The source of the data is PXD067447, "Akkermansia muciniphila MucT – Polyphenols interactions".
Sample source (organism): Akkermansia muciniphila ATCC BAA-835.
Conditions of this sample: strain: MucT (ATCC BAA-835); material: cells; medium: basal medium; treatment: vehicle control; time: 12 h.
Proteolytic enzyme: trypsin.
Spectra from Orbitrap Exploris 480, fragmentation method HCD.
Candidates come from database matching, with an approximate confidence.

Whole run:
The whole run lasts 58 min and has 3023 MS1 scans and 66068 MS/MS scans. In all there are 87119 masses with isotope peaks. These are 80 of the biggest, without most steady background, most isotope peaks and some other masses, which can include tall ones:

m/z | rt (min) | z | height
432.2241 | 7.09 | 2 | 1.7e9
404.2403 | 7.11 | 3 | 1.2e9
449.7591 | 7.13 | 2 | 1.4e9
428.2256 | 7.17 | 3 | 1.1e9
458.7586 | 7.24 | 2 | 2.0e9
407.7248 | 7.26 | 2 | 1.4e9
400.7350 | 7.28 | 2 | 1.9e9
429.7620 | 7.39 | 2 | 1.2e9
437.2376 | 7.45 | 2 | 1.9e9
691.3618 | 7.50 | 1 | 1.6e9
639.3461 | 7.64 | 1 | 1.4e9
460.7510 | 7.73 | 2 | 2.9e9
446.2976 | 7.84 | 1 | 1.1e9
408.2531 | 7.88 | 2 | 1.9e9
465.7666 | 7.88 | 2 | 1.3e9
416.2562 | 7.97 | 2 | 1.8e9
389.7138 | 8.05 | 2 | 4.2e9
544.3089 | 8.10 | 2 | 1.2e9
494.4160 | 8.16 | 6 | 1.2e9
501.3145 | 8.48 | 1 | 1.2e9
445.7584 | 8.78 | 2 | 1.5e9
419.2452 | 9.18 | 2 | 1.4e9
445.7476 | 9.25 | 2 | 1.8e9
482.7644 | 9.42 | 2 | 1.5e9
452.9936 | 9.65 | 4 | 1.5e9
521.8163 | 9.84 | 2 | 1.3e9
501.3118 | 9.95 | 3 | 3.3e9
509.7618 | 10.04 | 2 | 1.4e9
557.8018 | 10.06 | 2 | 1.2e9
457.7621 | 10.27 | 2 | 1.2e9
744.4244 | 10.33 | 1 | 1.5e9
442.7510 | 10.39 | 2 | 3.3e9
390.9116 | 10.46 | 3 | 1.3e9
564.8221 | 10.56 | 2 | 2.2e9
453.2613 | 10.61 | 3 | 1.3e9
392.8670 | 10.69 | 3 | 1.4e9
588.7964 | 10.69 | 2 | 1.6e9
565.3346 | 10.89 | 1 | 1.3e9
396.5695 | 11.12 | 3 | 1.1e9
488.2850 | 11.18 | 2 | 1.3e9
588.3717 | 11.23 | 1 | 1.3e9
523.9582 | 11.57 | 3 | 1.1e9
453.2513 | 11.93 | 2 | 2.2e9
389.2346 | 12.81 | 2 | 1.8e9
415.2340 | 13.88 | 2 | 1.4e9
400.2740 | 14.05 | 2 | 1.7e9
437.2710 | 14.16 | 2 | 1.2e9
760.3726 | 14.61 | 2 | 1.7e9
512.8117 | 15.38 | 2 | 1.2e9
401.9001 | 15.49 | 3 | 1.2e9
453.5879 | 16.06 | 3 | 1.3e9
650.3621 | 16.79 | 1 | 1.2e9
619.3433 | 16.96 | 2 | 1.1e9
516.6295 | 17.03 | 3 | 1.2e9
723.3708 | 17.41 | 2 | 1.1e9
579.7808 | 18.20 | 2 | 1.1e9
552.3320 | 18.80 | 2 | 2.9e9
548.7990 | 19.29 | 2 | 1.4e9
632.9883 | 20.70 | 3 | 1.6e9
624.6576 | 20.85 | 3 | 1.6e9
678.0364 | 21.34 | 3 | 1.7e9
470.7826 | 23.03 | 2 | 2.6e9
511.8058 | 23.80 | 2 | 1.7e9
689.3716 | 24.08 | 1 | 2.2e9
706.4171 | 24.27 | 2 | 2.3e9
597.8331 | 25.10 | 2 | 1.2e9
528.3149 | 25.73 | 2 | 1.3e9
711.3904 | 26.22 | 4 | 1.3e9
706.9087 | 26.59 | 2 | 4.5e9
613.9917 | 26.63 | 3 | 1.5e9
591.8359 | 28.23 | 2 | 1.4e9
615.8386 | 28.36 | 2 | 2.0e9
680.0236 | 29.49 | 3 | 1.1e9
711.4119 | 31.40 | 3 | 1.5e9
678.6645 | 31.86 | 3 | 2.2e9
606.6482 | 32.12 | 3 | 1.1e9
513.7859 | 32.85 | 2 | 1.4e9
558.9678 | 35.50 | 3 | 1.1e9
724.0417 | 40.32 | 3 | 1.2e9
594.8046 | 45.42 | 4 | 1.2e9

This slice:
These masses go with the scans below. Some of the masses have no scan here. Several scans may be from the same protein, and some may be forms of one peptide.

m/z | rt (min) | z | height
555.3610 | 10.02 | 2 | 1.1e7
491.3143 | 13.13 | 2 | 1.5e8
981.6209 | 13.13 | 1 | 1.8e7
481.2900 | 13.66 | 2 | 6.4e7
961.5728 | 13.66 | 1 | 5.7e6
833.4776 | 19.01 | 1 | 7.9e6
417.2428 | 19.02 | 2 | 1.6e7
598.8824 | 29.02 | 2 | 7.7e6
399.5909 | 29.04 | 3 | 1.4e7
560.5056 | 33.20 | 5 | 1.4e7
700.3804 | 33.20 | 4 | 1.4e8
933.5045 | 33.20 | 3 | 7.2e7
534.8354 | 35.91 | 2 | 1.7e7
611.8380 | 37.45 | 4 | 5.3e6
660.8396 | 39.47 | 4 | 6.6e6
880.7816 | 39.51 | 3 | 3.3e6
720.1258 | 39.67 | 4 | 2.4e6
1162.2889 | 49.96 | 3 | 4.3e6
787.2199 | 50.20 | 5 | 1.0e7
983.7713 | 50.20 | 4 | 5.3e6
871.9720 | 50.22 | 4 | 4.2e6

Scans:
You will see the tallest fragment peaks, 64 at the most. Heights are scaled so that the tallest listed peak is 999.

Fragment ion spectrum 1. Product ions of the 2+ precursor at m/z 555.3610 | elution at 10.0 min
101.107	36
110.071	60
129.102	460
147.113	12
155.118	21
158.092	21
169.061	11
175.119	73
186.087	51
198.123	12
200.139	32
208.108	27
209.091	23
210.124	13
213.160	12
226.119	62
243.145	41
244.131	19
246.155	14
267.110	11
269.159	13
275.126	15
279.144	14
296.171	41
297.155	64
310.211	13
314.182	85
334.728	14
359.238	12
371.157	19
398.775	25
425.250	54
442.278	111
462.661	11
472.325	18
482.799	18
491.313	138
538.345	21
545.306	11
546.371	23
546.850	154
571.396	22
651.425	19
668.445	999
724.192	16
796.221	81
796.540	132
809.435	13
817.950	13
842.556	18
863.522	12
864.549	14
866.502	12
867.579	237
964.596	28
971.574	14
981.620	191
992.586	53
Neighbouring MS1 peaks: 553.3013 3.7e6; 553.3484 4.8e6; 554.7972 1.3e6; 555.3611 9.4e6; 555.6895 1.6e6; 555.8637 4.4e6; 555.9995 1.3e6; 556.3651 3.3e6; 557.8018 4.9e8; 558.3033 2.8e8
Putative IDs:
  KNAKPVLLAR, probability 99%
Assignments: 101.11 (a1) | 158.09 (y1-17) | 175.12 (y1) | 186.09 (internal-NA) | 200.14 (internal-AK) | 213.16 (internal-VL) | 226.12 (b2-17) | 243.15 (b2) | 246.16 (y2) | 296.17 (b3-18) | 297.16 (b3-17) | 310.21 (internal-PVL) | 314.18 (b3) | 334.73 (y6^2+) | 359.24 (y3) | 398.78 (y7^2+) | 425.25 (b4-17) | 442.28 (b4) | 472.33 (y4) | 482.80 (y9-17^2+) | 491.31 (y9^2+) | 546.85 (precursor-17^2+) | 571.40 (y5) | 651.43 (y6-17) | 668.45 (y6) | 796.54 (y7) | 867.58 (y8) | 964.60 (y9-17) | 981.62 (y9)

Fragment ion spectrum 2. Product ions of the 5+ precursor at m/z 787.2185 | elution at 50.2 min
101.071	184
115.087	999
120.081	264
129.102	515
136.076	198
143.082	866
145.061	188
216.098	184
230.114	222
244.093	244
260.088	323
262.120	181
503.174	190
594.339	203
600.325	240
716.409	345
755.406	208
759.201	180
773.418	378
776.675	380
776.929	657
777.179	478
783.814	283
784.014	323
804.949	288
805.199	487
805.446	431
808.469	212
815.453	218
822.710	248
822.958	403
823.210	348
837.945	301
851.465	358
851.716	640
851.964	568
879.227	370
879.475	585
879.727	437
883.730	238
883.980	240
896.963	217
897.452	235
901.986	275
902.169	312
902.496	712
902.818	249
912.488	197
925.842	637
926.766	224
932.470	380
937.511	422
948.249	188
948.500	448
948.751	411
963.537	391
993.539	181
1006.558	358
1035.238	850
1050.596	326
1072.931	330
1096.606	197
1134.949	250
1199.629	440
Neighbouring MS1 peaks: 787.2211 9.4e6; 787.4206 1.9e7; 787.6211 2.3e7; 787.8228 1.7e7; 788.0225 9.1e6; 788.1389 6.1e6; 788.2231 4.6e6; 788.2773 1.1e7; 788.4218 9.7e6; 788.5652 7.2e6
Putative IDs:
  AASGDQDALSQLAFIKVDWLKENPANVIETLKQYR, probability 99%
Assignments: 101.07 (imm(Q)) | 115.09 (a2) | 120.08 (imm(F)) | 136.08 (imm(Y)) | 143.08 (b2) | 216.10 (internal-ASG) | 230.11 (b3) | 260.09 (internal-SGD) | 594.34 (y4) | 716.41 (y12^2+) | 773.42 (y13^2+) | 783.81 (precursor-17^5+) | 784.01 (precursor-17^5+ iso1) | 808.47 (y6) | 815.45 (y20^3+) | 837.95 (y14^2+) | 901.99 (y15^2+) | 902.17 (y22^3+) | 902.50 (y22^3+ iso1) | 925.84 (y23^3+) | 937.51 (y7) | 963.54 (y24^3+) | 1035.24 (y26^3+) | 1050.60 (y8) | 1072.93 (y27^3+) | 1096.61 (y28^3+) | 1134.95 (y29^3+)

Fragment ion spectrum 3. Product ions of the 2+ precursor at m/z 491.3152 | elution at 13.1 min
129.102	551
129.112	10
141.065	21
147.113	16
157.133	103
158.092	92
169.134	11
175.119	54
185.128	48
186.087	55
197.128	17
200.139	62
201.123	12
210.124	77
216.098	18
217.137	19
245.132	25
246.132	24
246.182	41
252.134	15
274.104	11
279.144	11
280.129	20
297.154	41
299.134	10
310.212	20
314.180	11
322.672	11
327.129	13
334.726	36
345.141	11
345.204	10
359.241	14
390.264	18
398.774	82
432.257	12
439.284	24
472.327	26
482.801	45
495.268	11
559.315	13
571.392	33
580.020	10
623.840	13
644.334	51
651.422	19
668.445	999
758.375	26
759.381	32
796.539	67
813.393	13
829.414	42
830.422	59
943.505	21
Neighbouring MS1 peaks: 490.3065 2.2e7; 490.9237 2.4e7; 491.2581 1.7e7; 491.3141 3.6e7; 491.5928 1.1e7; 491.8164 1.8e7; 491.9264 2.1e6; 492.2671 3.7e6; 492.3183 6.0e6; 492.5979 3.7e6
Against scan 1, this peptide measures about 128.09 Da lighter. Recurring here: scan 1's y1, y3, y4, y5, y6, y6^2+, y7 and y7^2+. Shifted by that mass: scan 1's b3 to 186.09 (b2 here), b4 to 314.18 (b3 here).
Putative IDs:
  NAKPVLLAR, probability 99%
Assignments: 158.09 (a2) | 169.13 (internal-PV-28) | 175.12 (y1) | 186.09 (b2) | 197.13 (internal-PV) | 200.14 (internal-AK) | 297.15 (b3-17) | 310.21 (internal-PVL) | 314.18 (b3) | 334.73 (y6^2+) | 359.24 (y3) | 390.26 (y7-17^2+) | 398.77 (y7^2+) | 472.33 (y4) | 482.80 (precursor-17^2+) | 571.39 (y5) | 651.42 (y6-17) | 668.45 (y6) | 796.54 (y7)
Further peaks fit a co-eluting peptide: ALESGAIANPDEKR, charge 3, m/z 490.92; its peaks: 185.13 (b2) | 432.26 (y3) | 644.33 (y5) | 758.38 (y6) | 829.41 (y7)

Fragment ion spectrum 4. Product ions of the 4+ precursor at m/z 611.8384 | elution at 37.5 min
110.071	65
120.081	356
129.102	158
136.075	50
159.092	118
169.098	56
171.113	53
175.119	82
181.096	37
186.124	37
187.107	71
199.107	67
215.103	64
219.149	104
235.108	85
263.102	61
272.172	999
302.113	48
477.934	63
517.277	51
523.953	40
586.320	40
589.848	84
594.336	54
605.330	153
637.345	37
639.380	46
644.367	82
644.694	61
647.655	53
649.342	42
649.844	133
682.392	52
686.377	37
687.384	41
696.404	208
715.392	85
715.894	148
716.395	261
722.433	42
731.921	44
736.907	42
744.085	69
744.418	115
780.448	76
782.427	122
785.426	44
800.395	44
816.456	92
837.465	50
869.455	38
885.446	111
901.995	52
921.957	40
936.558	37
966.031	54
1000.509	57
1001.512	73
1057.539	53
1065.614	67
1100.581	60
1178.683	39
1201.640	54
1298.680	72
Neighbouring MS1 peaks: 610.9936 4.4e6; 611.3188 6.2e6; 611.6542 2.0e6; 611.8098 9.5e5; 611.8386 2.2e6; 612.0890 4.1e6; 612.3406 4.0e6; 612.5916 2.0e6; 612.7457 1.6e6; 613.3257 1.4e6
Putative IDs:
  VDWLKENPANVIETLKQYRK, probability 99%
Assignments: 129.10 (y1-18) | 136.08 (imm(Y)) | 159.09 (imm(W)) | 187.11 (a2) | 215.10 (b2) | 589.85 (y9^2+) | 594.34 (y4) | 639.38 (y10^2+) | 644.37 (y16^3+) | 696.40 (y11^2+) | 722.43 (y5) | 731.92 (y12^2+) | 744.09 (y18^3+) | 744.42 (y18^3+ iso1) | 780.45 (y13^2+) | 782.43 (y19^3+) | 837.47 (y14^2+) | 885.45 (b7) | 902.00 (y15^2+) | 936.56 (y7) | 966.03 (y16^2+) | 1065.61 (y8) | 1178.68 (y9)

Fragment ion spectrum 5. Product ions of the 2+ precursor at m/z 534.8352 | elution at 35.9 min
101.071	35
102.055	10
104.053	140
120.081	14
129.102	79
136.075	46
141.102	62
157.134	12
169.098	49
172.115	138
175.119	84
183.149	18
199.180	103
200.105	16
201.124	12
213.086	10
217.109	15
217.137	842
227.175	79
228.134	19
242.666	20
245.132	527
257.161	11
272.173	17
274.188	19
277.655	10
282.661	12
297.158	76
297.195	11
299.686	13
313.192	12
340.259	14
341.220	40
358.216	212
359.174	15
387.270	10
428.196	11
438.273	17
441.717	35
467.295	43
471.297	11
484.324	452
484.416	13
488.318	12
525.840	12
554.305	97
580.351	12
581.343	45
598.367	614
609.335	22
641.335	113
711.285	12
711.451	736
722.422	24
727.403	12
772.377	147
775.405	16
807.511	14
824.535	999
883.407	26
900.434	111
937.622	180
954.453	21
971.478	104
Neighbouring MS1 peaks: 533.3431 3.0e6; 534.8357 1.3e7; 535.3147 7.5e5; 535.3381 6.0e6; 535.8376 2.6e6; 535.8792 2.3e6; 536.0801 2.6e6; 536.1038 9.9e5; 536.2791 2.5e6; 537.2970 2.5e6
Putative IDs:
  MLLLNPIVR, probability 99%
Assignments: 104.05 (imm(M)) | 175.12 (y1) | 199.18 (internal-LL-28) | 217.14 (a2) | 227.18 (internal-LL) | 228.13 (internal-LN) | 242.67 (y4^2+) | 245.13 (b2) | 257.16 (y2-17) | 274.19 (y2) | 299.69 (y5^2+) | 340.26 (internal-LLL) | 341.22 (internal-LLN) | 358.22 (b3) | 387.27 (y3) | 438.27 (internal-LLNP) | 467.30 (y4-17) | 471.30 (b4) | 484.32 (y4) | 581.34 (y5-17) | 598.37 (y5) | 711.45 (y6) | 807.51 (y7-17) | 824.54 (y7) | 937.62 (y8)

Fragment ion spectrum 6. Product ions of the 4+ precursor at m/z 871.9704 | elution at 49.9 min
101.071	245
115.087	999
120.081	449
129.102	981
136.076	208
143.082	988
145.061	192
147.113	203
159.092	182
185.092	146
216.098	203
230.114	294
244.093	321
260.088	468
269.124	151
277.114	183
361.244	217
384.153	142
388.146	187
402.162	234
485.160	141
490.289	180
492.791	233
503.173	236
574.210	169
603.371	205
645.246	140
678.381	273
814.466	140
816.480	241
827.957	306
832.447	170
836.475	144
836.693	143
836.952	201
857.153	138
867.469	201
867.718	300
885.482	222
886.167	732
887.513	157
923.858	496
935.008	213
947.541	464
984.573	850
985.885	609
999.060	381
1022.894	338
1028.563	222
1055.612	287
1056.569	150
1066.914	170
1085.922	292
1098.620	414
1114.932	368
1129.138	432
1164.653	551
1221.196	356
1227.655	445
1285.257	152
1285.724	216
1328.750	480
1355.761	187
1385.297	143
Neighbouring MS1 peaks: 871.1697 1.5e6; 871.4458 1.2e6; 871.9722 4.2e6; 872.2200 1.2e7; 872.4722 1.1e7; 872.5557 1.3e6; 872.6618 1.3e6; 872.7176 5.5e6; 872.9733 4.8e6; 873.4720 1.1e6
Against scan 2, this peptide measures about 447.20 Da lighter. The peaks in common include that scan's b2 and b3. Moved by the same mass, divided by the ion's charge: scan 2's y15^2+ to 678.38 (y12^2+ here), y24^3+ to 814.47 (y21^3+ here), y26^3+ to 886.17 (y23^3+ here), y27^3+ to 923.86 (y24^3+ here), y28^3+ to 947.54 (y25^3+ here).
Putative IDs:
  AASGDQDALSQLAFIKVDWLKENPANVIETLK, probability 90%
Assignments: 101.07 (imm(Q)) | 115.09 (a2) | 120.08 (imm(F)) | 129.10 (y1-18) | 143.08 (b2) | 145.06 (internal-SG) | 147.11 (y1) | 159.09 (imm(W)) | 216.10 (internal-SQ) | 230.11 (b3) | 244.09 (internal-DQ) | 260.09 (internal-SGD) | 269.12 (b4-18) | 361.24 (y3) | 384.15 (b5-18) | 388.15 (internal-SGDQ) | 402.16 (b5) | 490.29 (y4) | 492.79 (y9^2+) | 603.37 (y5) | 645.25 (b7) | 678.38 (y12^2+) | 814.47 (y21^3+) | 816.48 (y7) | 827.96 (y14^2+) | 857.15 (y22^3+) | 867.47 (precursor-18^4+) | 867.72 (precursor-17^4+) | 885.48 (y15^2+) | 886.17 (y23^3+) | 887.51 (y8) | 923.86 (y24^3+) | 935.01 (y16^2+) | 947.54 (y25^3+) | 984.57 (y9) | 985.89 (y26^3+) | 999.06 (y17^2+) | 1028.56 (y27^3+) | 1055.61 (y18^2+) | 1066.91 (y28^3+) | 1085.92 (y29^3+) | 1098.62 (y10) | 1114.93 (y30^3+) | 1129.14 (y19^2+) | 1164.65 (y20^2+) | 1221.20 (y21^2+) | 1227.66 (y11) | 1328.75 (y23^2+) | 1355.76 (y12) | 1385.30 (y24^2+)

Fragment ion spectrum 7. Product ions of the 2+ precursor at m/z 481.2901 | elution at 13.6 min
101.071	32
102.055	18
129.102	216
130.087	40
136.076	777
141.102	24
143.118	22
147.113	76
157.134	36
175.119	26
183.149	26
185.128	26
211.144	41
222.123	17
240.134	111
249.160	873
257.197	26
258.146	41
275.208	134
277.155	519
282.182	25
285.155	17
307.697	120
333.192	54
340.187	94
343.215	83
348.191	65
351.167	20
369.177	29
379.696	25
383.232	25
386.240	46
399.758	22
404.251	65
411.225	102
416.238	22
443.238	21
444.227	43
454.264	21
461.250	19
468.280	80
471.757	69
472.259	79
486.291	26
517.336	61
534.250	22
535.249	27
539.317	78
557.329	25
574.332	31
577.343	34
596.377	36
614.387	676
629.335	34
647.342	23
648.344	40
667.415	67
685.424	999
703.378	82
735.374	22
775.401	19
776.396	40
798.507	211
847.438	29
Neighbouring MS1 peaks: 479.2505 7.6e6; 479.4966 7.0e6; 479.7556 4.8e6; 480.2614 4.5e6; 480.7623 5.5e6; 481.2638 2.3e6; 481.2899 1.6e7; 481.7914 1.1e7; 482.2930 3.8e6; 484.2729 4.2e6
Putative IDs:
  YLAPLEKK, probability 99%
Assignments: 102.06 (imm(E)) | 129.10 (y1-18) | 130.09 (y1-17) | 136.08 (imm(Y)) | 147.11 (y1) | 157.13 (internal-LA-28) | 183.15 (internal-PL-28) | 185.13 (internal-LA) | 211.14 (internal-PL) | 240.13 (internal-EK-18) | 249.16 (a2) | 257.20 (y2-18) | 258.15 (internal-EK) | 275.21 (y2) | 277.16 (b2) | 282.18 (internal-LAP) | 307.70 (y5^2+) | 340.19 (internal-PLE) | 343.22 (y6^2+) | 348.19 (b3) | 386.24 (y3-18) | 399.76 (y7^2+) | 404.25 (y3) | 411.23 (internal-APLE) | 468.28 (internal-PLEK) | 517.34 (y4) | 596.38 (y5-18) | 614.39 (y5) | 667.42 (y6-18) | 685.42 (y6) | 798.51 (y7)

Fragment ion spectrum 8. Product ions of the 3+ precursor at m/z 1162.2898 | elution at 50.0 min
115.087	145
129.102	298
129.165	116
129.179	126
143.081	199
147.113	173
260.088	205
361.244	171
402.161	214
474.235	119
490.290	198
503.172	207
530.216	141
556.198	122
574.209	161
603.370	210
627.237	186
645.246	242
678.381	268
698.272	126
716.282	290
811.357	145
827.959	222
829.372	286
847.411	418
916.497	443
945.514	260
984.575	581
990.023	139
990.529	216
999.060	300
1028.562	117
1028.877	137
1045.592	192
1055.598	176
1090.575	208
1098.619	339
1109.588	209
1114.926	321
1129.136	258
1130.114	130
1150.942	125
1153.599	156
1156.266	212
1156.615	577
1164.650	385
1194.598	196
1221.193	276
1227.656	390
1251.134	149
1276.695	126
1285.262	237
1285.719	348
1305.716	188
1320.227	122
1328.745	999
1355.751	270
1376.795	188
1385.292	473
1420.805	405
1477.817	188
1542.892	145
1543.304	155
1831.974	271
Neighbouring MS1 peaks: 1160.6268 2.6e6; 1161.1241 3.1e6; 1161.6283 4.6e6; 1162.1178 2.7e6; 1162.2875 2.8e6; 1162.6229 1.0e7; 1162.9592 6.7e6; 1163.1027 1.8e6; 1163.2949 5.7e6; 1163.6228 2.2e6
The same neutral mass as scan 6, in a different charge state and at about the same time. Shared peaks include that scan's y17^2+, y18^2+, y19^2+, y20^2+, y21^2+, y23^2+, y24^2+ and y30^3+.
Putative IDs:
  AASGDQDALSQLAFIKVDWLKENPANVIETLK, probability 99%
Assignments: 115.09 (a2) | 129.10 (y1-18) | 143.08 (b2) | 147.11 (y1) | 260.09 (internal-SGD) | 361.24 (y3) | 402.16 (b5) | 490.29 (y4) | 530.22 (b6) | 603.37 (y5) | 627.24 (b7-18) | 645.25 (b7) | 678.38 (y12^2+) | 698.27 (b8-18) | 716.28 (b8) | 811.36 (b9-18) | 827.96 (y14^2+) | 829.37 (b9) | 984.58 (y9) | 999.06 (y17^2+) | 1055.60 (y18^2+) | 1098.62 (y10) | 1114.93 (y30^3+) | 1129.14 (y19^2+) | 1156.27 (precursor-18^3+) | 1156.62 (precursor-17^3+) | 1164.65 (y20^2+) | 1221.19 (y21^2+) | 1227.66 (y11) | 1251.13 (b23^2+) | 1276.70 (y22-17^2+) | 1320.23 (y23-17^2+) | 1328.75 (y23^2+) | 1355.75 (y12) | 1385.29 (y24^2+) | 1420.81 (y25^2+)

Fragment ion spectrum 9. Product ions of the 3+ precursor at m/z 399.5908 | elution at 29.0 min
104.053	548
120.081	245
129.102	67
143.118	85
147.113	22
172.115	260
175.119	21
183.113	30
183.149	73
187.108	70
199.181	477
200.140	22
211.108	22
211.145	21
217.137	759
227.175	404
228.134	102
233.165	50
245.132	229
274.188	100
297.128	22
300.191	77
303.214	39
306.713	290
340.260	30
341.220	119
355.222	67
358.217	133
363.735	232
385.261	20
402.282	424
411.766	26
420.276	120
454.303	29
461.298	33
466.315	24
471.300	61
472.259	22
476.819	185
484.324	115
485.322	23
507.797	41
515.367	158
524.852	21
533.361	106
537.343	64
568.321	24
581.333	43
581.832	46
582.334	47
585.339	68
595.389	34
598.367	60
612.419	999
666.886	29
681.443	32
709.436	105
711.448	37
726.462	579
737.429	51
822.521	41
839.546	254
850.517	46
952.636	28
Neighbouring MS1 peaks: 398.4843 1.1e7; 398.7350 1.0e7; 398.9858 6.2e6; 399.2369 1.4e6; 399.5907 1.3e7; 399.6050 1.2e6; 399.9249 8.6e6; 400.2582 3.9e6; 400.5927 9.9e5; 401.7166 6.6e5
Compared with scan 5, this peptide measures about 128.09 Da heavier. Recurring here: scan 5's b2, b3 and b4. Shifted by that mass, divided by the ion's charge: that scan's y1 to 303.21 (y2 here), y2 to 402.28 (y3 here), y3 to 515.37 (y4 here), y4 to 612.42 (y5 here), y4^2+ to 306.71 (y5^2+ here).
Putative IDs:
  MLLLNPIVRK, probability 99%
Assignments: 104.05 (imm(M)) | 129.10 (y1-18) | 147.11 (y1) | 183.15 (internal-PI-28) | 199.18 (internal-LL-28) | 200.14 (internal-LN-28) | 211.15 (internal-PI) | 217.14 (a2) | 227.18 (internal-LL) | 228.13 (internal-LN) | 245.13 (b2) | 303.21 (y2) | 306.71 (y5^2+) | 340.26 (internal-LLL) | 341.22 (internal-LLN) | 355.22 (y6-17^2+) | 358.22 (b3) | 363.74 (y6^2+) | 402.28 (y3) | 411.77 (y7-17^2+) | 420.28 (y7^2+) | 454.30 (internal-LLLN) | 466.32 (internal-PIVR) | 471.30 (b4) | 476.82 (y8^2+) | 515.37 (y4) | 524.85 (y9-17^2+) | 533.36 (y9^2+) | 568.32 (b5-17) | 585.34 (b5) | 595.39 (y5-17) | 612.42 (y5) | 709.44 (y6-17) | 726.46 (y6) | 822.52 (y7-17) | 839.55 (y7) | 952.64 (y8)

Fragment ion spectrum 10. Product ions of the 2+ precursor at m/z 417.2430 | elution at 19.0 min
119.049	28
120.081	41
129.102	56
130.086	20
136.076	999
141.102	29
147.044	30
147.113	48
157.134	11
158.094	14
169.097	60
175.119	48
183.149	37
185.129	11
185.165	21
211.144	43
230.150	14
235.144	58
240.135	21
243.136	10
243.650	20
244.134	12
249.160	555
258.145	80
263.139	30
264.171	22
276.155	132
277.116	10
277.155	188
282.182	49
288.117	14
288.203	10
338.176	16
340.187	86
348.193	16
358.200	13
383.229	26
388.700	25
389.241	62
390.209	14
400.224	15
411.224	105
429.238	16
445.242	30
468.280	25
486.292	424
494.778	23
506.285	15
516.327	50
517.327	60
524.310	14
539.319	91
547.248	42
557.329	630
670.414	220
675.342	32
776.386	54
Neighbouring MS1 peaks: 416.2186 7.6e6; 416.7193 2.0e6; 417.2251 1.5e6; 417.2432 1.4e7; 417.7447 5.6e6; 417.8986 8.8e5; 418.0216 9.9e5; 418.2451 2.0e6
Against scan 7, this peptide measures about 128.09 Da lighter. Shared peaks include scan 7's b2, b3 and y1. Shifted by that mass, divided by the ion's charge: scan 7's y3 to 276.16 (y2 here), y4 to 389.24 (y3 here), y5 to 486.29 (y4 here), y5^2+ to 243.65 (y4^2+ here), y6 to 557.33 (y5 here).
Putative IDs:
  YLAPLEK, probability 99%
Assignments: 129.10 (y1-18) | 130.09 (y1-17) | 136.08 (imm(Y)) | 141.10 (internal-AP-28) | 147.11 (y1) | 157.13 (internal-LA-28) | 169.10 (internal-AP) | 183.15 (internal-PL-28) | 185.13 (internal-LA) | 211.14 (internal-PL) | 243.14 (internal-LE) | 243.65 (y4^2+) | 249.16 (a2) | 258.15 (y2-18) | 276.16 (y2) | 277.16 (b2) | 282.18 (internal-LAP) | 340.19 (internal-PLE) | 348.19 (b3) | 389.24 (y3) | 411.22 (internal-APLE) | 445.24 (b4) | 468.28 (y4-18) | 486.29 (y4) | 539.32 (y5-18) | 557.33 (y5) | 670.41 (y6)

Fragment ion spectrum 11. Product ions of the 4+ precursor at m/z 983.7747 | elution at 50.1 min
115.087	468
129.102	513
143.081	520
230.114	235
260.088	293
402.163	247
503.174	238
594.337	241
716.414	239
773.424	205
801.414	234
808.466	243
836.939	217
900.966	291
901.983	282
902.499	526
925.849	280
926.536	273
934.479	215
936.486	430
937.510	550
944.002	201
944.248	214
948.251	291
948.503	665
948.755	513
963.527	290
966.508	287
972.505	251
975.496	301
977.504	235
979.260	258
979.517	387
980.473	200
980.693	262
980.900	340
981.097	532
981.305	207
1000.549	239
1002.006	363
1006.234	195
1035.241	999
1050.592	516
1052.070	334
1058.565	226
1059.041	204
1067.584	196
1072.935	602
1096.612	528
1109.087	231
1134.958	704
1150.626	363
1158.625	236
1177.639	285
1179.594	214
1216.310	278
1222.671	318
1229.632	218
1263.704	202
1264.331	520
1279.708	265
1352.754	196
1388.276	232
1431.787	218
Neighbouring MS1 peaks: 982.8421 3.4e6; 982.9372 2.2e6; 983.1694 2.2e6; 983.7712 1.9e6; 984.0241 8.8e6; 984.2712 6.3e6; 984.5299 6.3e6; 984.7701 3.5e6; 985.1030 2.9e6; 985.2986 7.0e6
The same neutral mass as scan 2, in a different charge state and at about the same time. The peaks in common include scan 2's y13^2+, y15^2+, y23^3+, y24^3+, y26^3+, y27^3+, y28^3+ and y29^3+.
Putative IDs:
  AASGDQDALSQLAFIKVDWLKENPANVIETLKQYR, probability 99%
Assignments: 115.09 (a2) | 143.08 (b2) | 230.11 (b3) | 260.09 (internal-SGD) | 402.16 (b5) | 594.34 (y4) | 716.41 (y12^2+) | 773.42 (y13^2+) | 808.47 (y6) | 901.98 (y15^2+) | 925.85 (y23^3+) | 937.51 (y7) | 948.25 (y33^4+) | 948.50 (y33^4+ iso1) | 948.76 (y33^4+ iso2) | 963.53 (y24^3+) | 979.26 (precursor-18^4+) | 979.52 (precursor-17^4+) | 1006.23 (y25^3+) | 1035.24 (y26^3+) | 1050.59 (y8) | 1072.94 (y27^3+) | 1096.61 (y28^3+) | 1109.09 (y18^2+) | 1134.96 (y29^3+) | 1158.63 (y19^2+) | 1177.64 (y30^3+) | 1222.67 (y20^2+) | 1263.70 (y10) | 1352.75 (y22^2+) | 1388.28 (y23^2+) | 1431.79 (y12)

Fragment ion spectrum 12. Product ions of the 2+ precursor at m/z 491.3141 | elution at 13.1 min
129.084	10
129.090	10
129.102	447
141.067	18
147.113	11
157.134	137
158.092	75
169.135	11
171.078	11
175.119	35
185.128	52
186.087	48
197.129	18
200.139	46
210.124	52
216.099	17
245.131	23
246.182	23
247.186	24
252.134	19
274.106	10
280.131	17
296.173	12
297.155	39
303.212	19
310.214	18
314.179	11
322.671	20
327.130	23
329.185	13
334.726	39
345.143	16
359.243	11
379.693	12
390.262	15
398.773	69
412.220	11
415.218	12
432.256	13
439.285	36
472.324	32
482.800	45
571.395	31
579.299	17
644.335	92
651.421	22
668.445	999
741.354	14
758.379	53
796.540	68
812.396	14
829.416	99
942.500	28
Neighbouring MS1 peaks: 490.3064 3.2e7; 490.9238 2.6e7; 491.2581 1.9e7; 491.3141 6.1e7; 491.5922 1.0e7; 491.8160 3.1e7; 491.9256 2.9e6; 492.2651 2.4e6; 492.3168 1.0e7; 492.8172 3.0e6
Same precursor as scan 3 and at about the same time. The peaks in common include that scan's y1, y3, y4, y5, y6, y6^2+, y7 and y7^2+.
Putative IDs:
  NAKPVLLAR, probability 99%
Assignments: 158.09 (a2) | 169.14 (internal-PV-28) | 175.12 (y1) | 186.09 (b2) | 197.13 (internal-PV) | 200.14 (internal-AK) | 296.17 (b3-18) | 297.16 (b3-17) | 310.21 (internal-PVL) | 314.18 (b3) | 334.73 (y6^2+) | 359.24 (y3) | 390.26 (y7-17^2+) | 398.77 (y7^2+) | 472.32 (y4) | 482.80 (precursor-17^2+) | 571.40 (y5) | 651.42 (y6-17) | 668.45 (y6) | 796.54 (y7)
Further peaks fit a co-eluting peptide: ALESGAIANPDEKR, charge 3, m/z 490.92; its peaks: 185.13 (b2) | 303.21 (y2) | 432.26 (y3) | 644.34 (y5) | 758.38 (y6) | 829.42 (y7) | 942.50 (y8)

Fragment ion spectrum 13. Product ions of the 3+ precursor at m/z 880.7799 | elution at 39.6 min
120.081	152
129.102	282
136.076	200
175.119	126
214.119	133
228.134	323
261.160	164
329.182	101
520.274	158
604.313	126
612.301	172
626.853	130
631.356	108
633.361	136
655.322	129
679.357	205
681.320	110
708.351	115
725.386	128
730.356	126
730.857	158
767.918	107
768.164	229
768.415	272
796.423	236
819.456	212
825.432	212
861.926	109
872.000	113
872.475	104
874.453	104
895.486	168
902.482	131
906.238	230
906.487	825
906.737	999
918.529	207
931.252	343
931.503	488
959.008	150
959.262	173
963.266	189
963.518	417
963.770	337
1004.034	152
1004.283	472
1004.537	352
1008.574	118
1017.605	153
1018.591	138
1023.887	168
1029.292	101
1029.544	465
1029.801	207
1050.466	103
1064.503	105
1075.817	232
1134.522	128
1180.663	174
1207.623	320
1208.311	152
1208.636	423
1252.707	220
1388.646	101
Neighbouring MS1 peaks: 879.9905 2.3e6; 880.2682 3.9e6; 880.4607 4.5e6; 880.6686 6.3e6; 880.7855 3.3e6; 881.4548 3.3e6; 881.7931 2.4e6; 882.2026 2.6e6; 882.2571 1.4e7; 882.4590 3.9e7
Putative IDs:
  SIKEEHDDVYTAPFLVALWHNR, probability 90%
Assignments: 120.08 (imm(F)) | 136.08 (imm(Y)) | 175.12 (y1) | 612.30 (y4) | 626.85 (y10^2+) | 708.35 (y5-17) | 725.39 (y5) | 796.42 (y6) | 895.49 (y7) | 1008.57 (y8) | 1252.71 (y10) | 1388.65 (b12)

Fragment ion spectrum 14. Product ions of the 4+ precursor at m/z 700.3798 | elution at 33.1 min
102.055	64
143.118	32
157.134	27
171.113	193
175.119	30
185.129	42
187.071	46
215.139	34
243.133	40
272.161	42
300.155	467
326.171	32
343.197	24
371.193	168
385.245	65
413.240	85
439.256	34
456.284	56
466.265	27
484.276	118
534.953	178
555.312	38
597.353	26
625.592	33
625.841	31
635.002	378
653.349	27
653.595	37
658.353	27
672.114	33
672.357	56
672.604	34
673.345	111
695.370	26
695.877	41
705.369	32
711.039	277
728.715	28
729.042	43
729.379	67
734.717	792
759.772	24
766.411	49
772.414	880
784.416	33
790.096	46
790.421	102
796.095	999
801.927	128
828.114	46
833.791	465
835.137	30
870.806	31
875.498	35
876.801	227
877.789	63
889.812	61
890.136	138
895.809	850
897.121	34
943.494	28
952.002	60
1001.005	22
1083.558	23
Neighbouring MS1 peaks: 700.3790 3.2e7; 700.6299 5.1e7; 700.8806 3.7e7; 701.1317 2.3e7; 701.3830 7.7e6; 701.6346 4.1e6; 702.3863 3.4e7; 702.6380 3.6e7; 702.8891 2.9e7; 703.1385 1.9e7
Putative IDs:
  IGELALALDGKDGRGWRDTAIQSLSR, probability 99%
Assignments: 102.06 (imm(E)) | 143.12 (a2) | 157.13 (internal-LA-28) | 171.11 (b2) | 175.12 (y1) | 185.13 (internal-LA) | 187.07 (internal-GE) | 215.14 (internal-EL-28) | 243.13 (internal-EL) | 272.16 (a3) | 300.16 (b3) | 371.19 (internal-GELA) | 385.25 (a4) | 413.24 (b4) | 456.28 (a5) | 466.27 (b5-18) | 484.28 (b5) | 534.95 (y14^3+) | 625.59 (y23^4+) | 625.84 (y23^4+ iso1) | 635.00 (y17^3+) | 673.35 (y18^3+) | 695.37 (y12^2+) | 695.88 (precursor-18^4+) | 711.04 (y19^3+) | 734.72 (y20^3+) | 772.41 (y21^3+) | 796.10 (y22^3+) | 801.93 (y14^2+) | 833.79 (y23^3+) | 875.50 (y8) | 876.80 (y24^3+) | 895.81 (y25^3+) | 943.49 (y17-17^2+) | 952.00 (y17^2+) | 1001.01 (y18-17^2+)

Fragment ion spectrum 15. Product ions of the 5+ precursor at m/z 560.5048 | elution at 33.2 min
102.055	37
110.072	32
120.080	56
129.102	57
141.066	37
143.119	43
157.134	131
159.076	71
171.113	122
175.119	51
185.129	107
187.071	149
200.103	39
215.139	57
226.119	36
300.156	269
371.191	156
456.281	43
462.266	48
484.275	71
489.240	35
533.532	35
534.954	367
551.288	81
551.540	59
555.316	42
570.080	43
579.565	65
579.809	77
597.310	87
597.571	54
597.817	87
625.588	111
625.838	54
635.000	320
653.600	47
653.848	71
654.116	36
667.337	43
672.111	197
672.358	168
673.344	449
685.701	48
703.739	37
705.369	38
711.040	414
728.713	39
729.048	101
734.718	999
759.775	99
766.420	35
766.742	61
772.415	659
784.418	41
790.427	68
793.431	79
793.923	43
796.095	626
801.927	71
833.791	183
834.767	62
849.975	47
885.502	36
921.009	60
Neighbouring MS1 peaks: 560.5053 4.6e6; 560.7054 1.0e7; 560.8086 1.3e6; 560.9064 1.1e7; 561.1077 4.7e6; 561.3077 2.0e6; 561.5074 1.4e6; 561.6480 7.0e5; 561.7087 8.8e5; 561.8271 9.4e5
The same neutral mass as scan 14, in a different charge state and at about the same time. Recurring here: that scan's y14^3+, y17^3+, y18^3+, y19^3+, y20^3+, y21^3+, y22^3+ and y23^3+.
Putative IDs:
  IGELALALDGKDGRGWRDTAIQSLSR, probability 90%
Assignments: 102.06 (imm(E)) | 143.12 (a2) | 157.13 (internal-LA-28) | 159.08 (internal-GE-28) | 171.11 (b2) | 175.12 (y1) | 185.13 (internal-LA) | 187.07 (internal-GE) | 300.16 (b3) | 371.19 (internal-GELA) | 456.28 (a5) | 462.27 (y4) | 484.28 (b5) | 534.95 (y14^3+) | 635.00 (y17^3+) | 673.34 (y18^3+) | 711.04 (y19^3+) | 734.72 (y20^3+) | 772.42 (y21^3+) | 796.10 (y22^3+) | 801.93 (y14^2+) | 833.79 (y23^3+)

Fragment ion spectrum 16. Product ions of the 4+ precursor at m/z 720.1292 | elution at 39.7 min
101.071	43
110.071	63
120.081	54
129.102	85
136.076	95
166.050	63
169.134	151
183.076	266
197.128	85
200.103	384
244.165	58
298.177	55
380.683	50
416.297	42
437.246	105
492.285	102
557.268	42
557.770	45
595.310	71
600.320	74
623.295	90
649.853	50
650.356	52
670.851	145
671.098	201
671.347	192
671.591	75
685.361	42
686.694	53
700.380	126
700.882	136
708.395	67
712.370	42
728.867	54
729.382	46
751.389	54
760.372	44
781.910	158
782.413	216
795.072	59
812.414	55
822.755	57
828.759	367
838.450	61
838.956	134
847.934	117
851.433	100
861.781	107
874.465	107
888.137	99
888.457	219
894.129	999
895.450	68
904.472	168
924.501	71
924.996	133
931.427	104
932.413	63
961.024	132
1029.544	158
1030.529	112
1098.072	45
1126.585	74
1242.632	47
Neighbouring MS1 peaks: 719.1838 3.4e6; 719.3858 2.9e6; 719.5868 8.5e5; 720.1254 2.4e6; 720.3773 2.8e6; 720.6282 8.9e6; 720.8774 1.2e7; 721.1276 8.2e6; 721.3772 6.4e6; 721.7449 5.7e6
Putative IDs:
  LAEKGDMDAVTALYTVTDLPEAELRR, probability 90%
Assignments: 136.08 (imm(Y)) | 492.29 (y8^2+) | 557.27 (b11-18^2+) | 557.77 (b11-18^2+ iso1) | 600.32 (y10^2+) | 649.85 (y11^2+) | 650.36 (y11^2+ iso1) | 700.38 (y12^2+) | 700.88 (y12^2+ iso1) | 781.91 (y13^2+) | 782.41 (y13^2+ iso1) | 838.45 (y14^2+) | 924.50 (y16^2+) | 925.00 (y16^2+ iso1) | 931.43 (b9)

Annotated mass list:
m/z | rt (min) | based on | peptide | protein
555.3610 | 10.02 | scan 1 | KNAKPVLLAR | Sel1 domain protein repeat-containing protein (B2UPU2)
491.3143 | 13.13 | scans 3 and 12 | NAKPVLLAR | Sel1 domain protein repeat-containing protein (B2UPU2)
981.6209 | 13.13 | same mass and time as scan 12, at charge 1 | NAKPVLLAR | Sel1 domain protein repeat-containing protein (B2UPU2)
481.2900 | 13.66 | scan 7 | YLAPLEKK | Sel1 domain protein repeat-containing protein (B2UPU2)
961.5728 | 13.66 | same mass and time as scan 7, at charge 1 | YLAPLEKK | Sel1 domain protein repeat-containing protein (B2UPU2)
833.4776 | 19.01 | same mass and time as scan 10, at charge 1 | YLAPLEK | Sel1 domain protein repeat-containing protein (B2UPU2)
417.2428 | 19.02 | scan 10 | YLAPLEK | Sel1 domain protein repeat-containing protein (B2UPU2)
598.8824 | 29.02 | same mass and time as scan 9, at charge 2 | MLLLNPIVRK | DUF374 domain-containing protein (B2UM16)
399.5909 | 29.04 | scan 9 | MLLLNPIVRK | DUF374 domain-containing protein (B2UM16)
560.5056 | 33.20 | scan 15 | IGELALALDGKDGRGWRDTAIQSLSR | Sel1 domain protein repeat-containing protein (B2UPU2)
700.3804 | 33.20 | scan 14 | IGELALALDGKDGRGWRDTAIQSLSR | Sel1 domain protein repeat-containing protein (B2UPU2)
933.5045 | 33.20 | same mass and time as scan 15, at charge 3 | IGELALALDGKDGRGWRDTAIQSLSR | Sel1 domain protein repeat-containing protein (B2UPU2)
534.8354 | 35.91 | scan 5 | MLLLNPIVR | DUF374 domain-containing protein (B2UM16)
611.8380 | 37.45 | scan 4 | VDWLKENPANVIETLKQYRK | Sel1 domain protein repeat-containing protein (B2UPU2)
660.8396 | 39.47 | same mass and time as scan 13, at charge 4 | SIKEEHDDVYTAPFLVALWHNR | DUF374 domain-containing protein (B2UM16)
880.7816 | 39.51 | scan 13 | SIKEEHDDVYTAPFLVALWHNR | DUF374 domain-containing protein (B2UM16)
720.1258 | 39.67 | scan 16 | LAEKGDMDAVTALYTVTDLPEAELRR | Sel1 domain protein repeat-containing protein (B2UPU2)
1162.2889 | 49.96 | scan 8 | AASGDQDALSQLAFIKVDWLKENPANVIETLK | Sel1 domain protein repeat-containing protein (B2UPU2)
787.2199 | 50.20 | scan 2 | AASGDQDALSQLAFIKVDWLKENPANVIETLKQYR | Sel1 domain protein repeat-containing protein (B2UPU2)
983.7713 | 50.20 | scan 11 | AASGDQDALSQLAFIKVDWLKENPANVIETLKQYR | Sel1 domain protein repeat-containing protein (B2UPU2)
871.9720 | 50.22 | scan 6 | AASGDQDALSQLAFIKVDWLKENPANVIETLK | Sel1 domain protein repeat-containing protein (B2UPU2)

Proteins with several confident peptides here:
- Scans 1, 2, 3, 4, 6, 7, 8, 10, 11, 12, 14, 15 and 16: 9 peptides of Sel1 domain protein repeat-containing protein (Amuc_2163, B2UPU2). These scans cover residues 142-246 of its 920 residues.
- Scans 5, 9 and 13: 3 peptides of DUF374 domain-containing protein (Amuc_1640, B2UM16). These scans cover residues 1-10 and 42-63 of its 242 residues.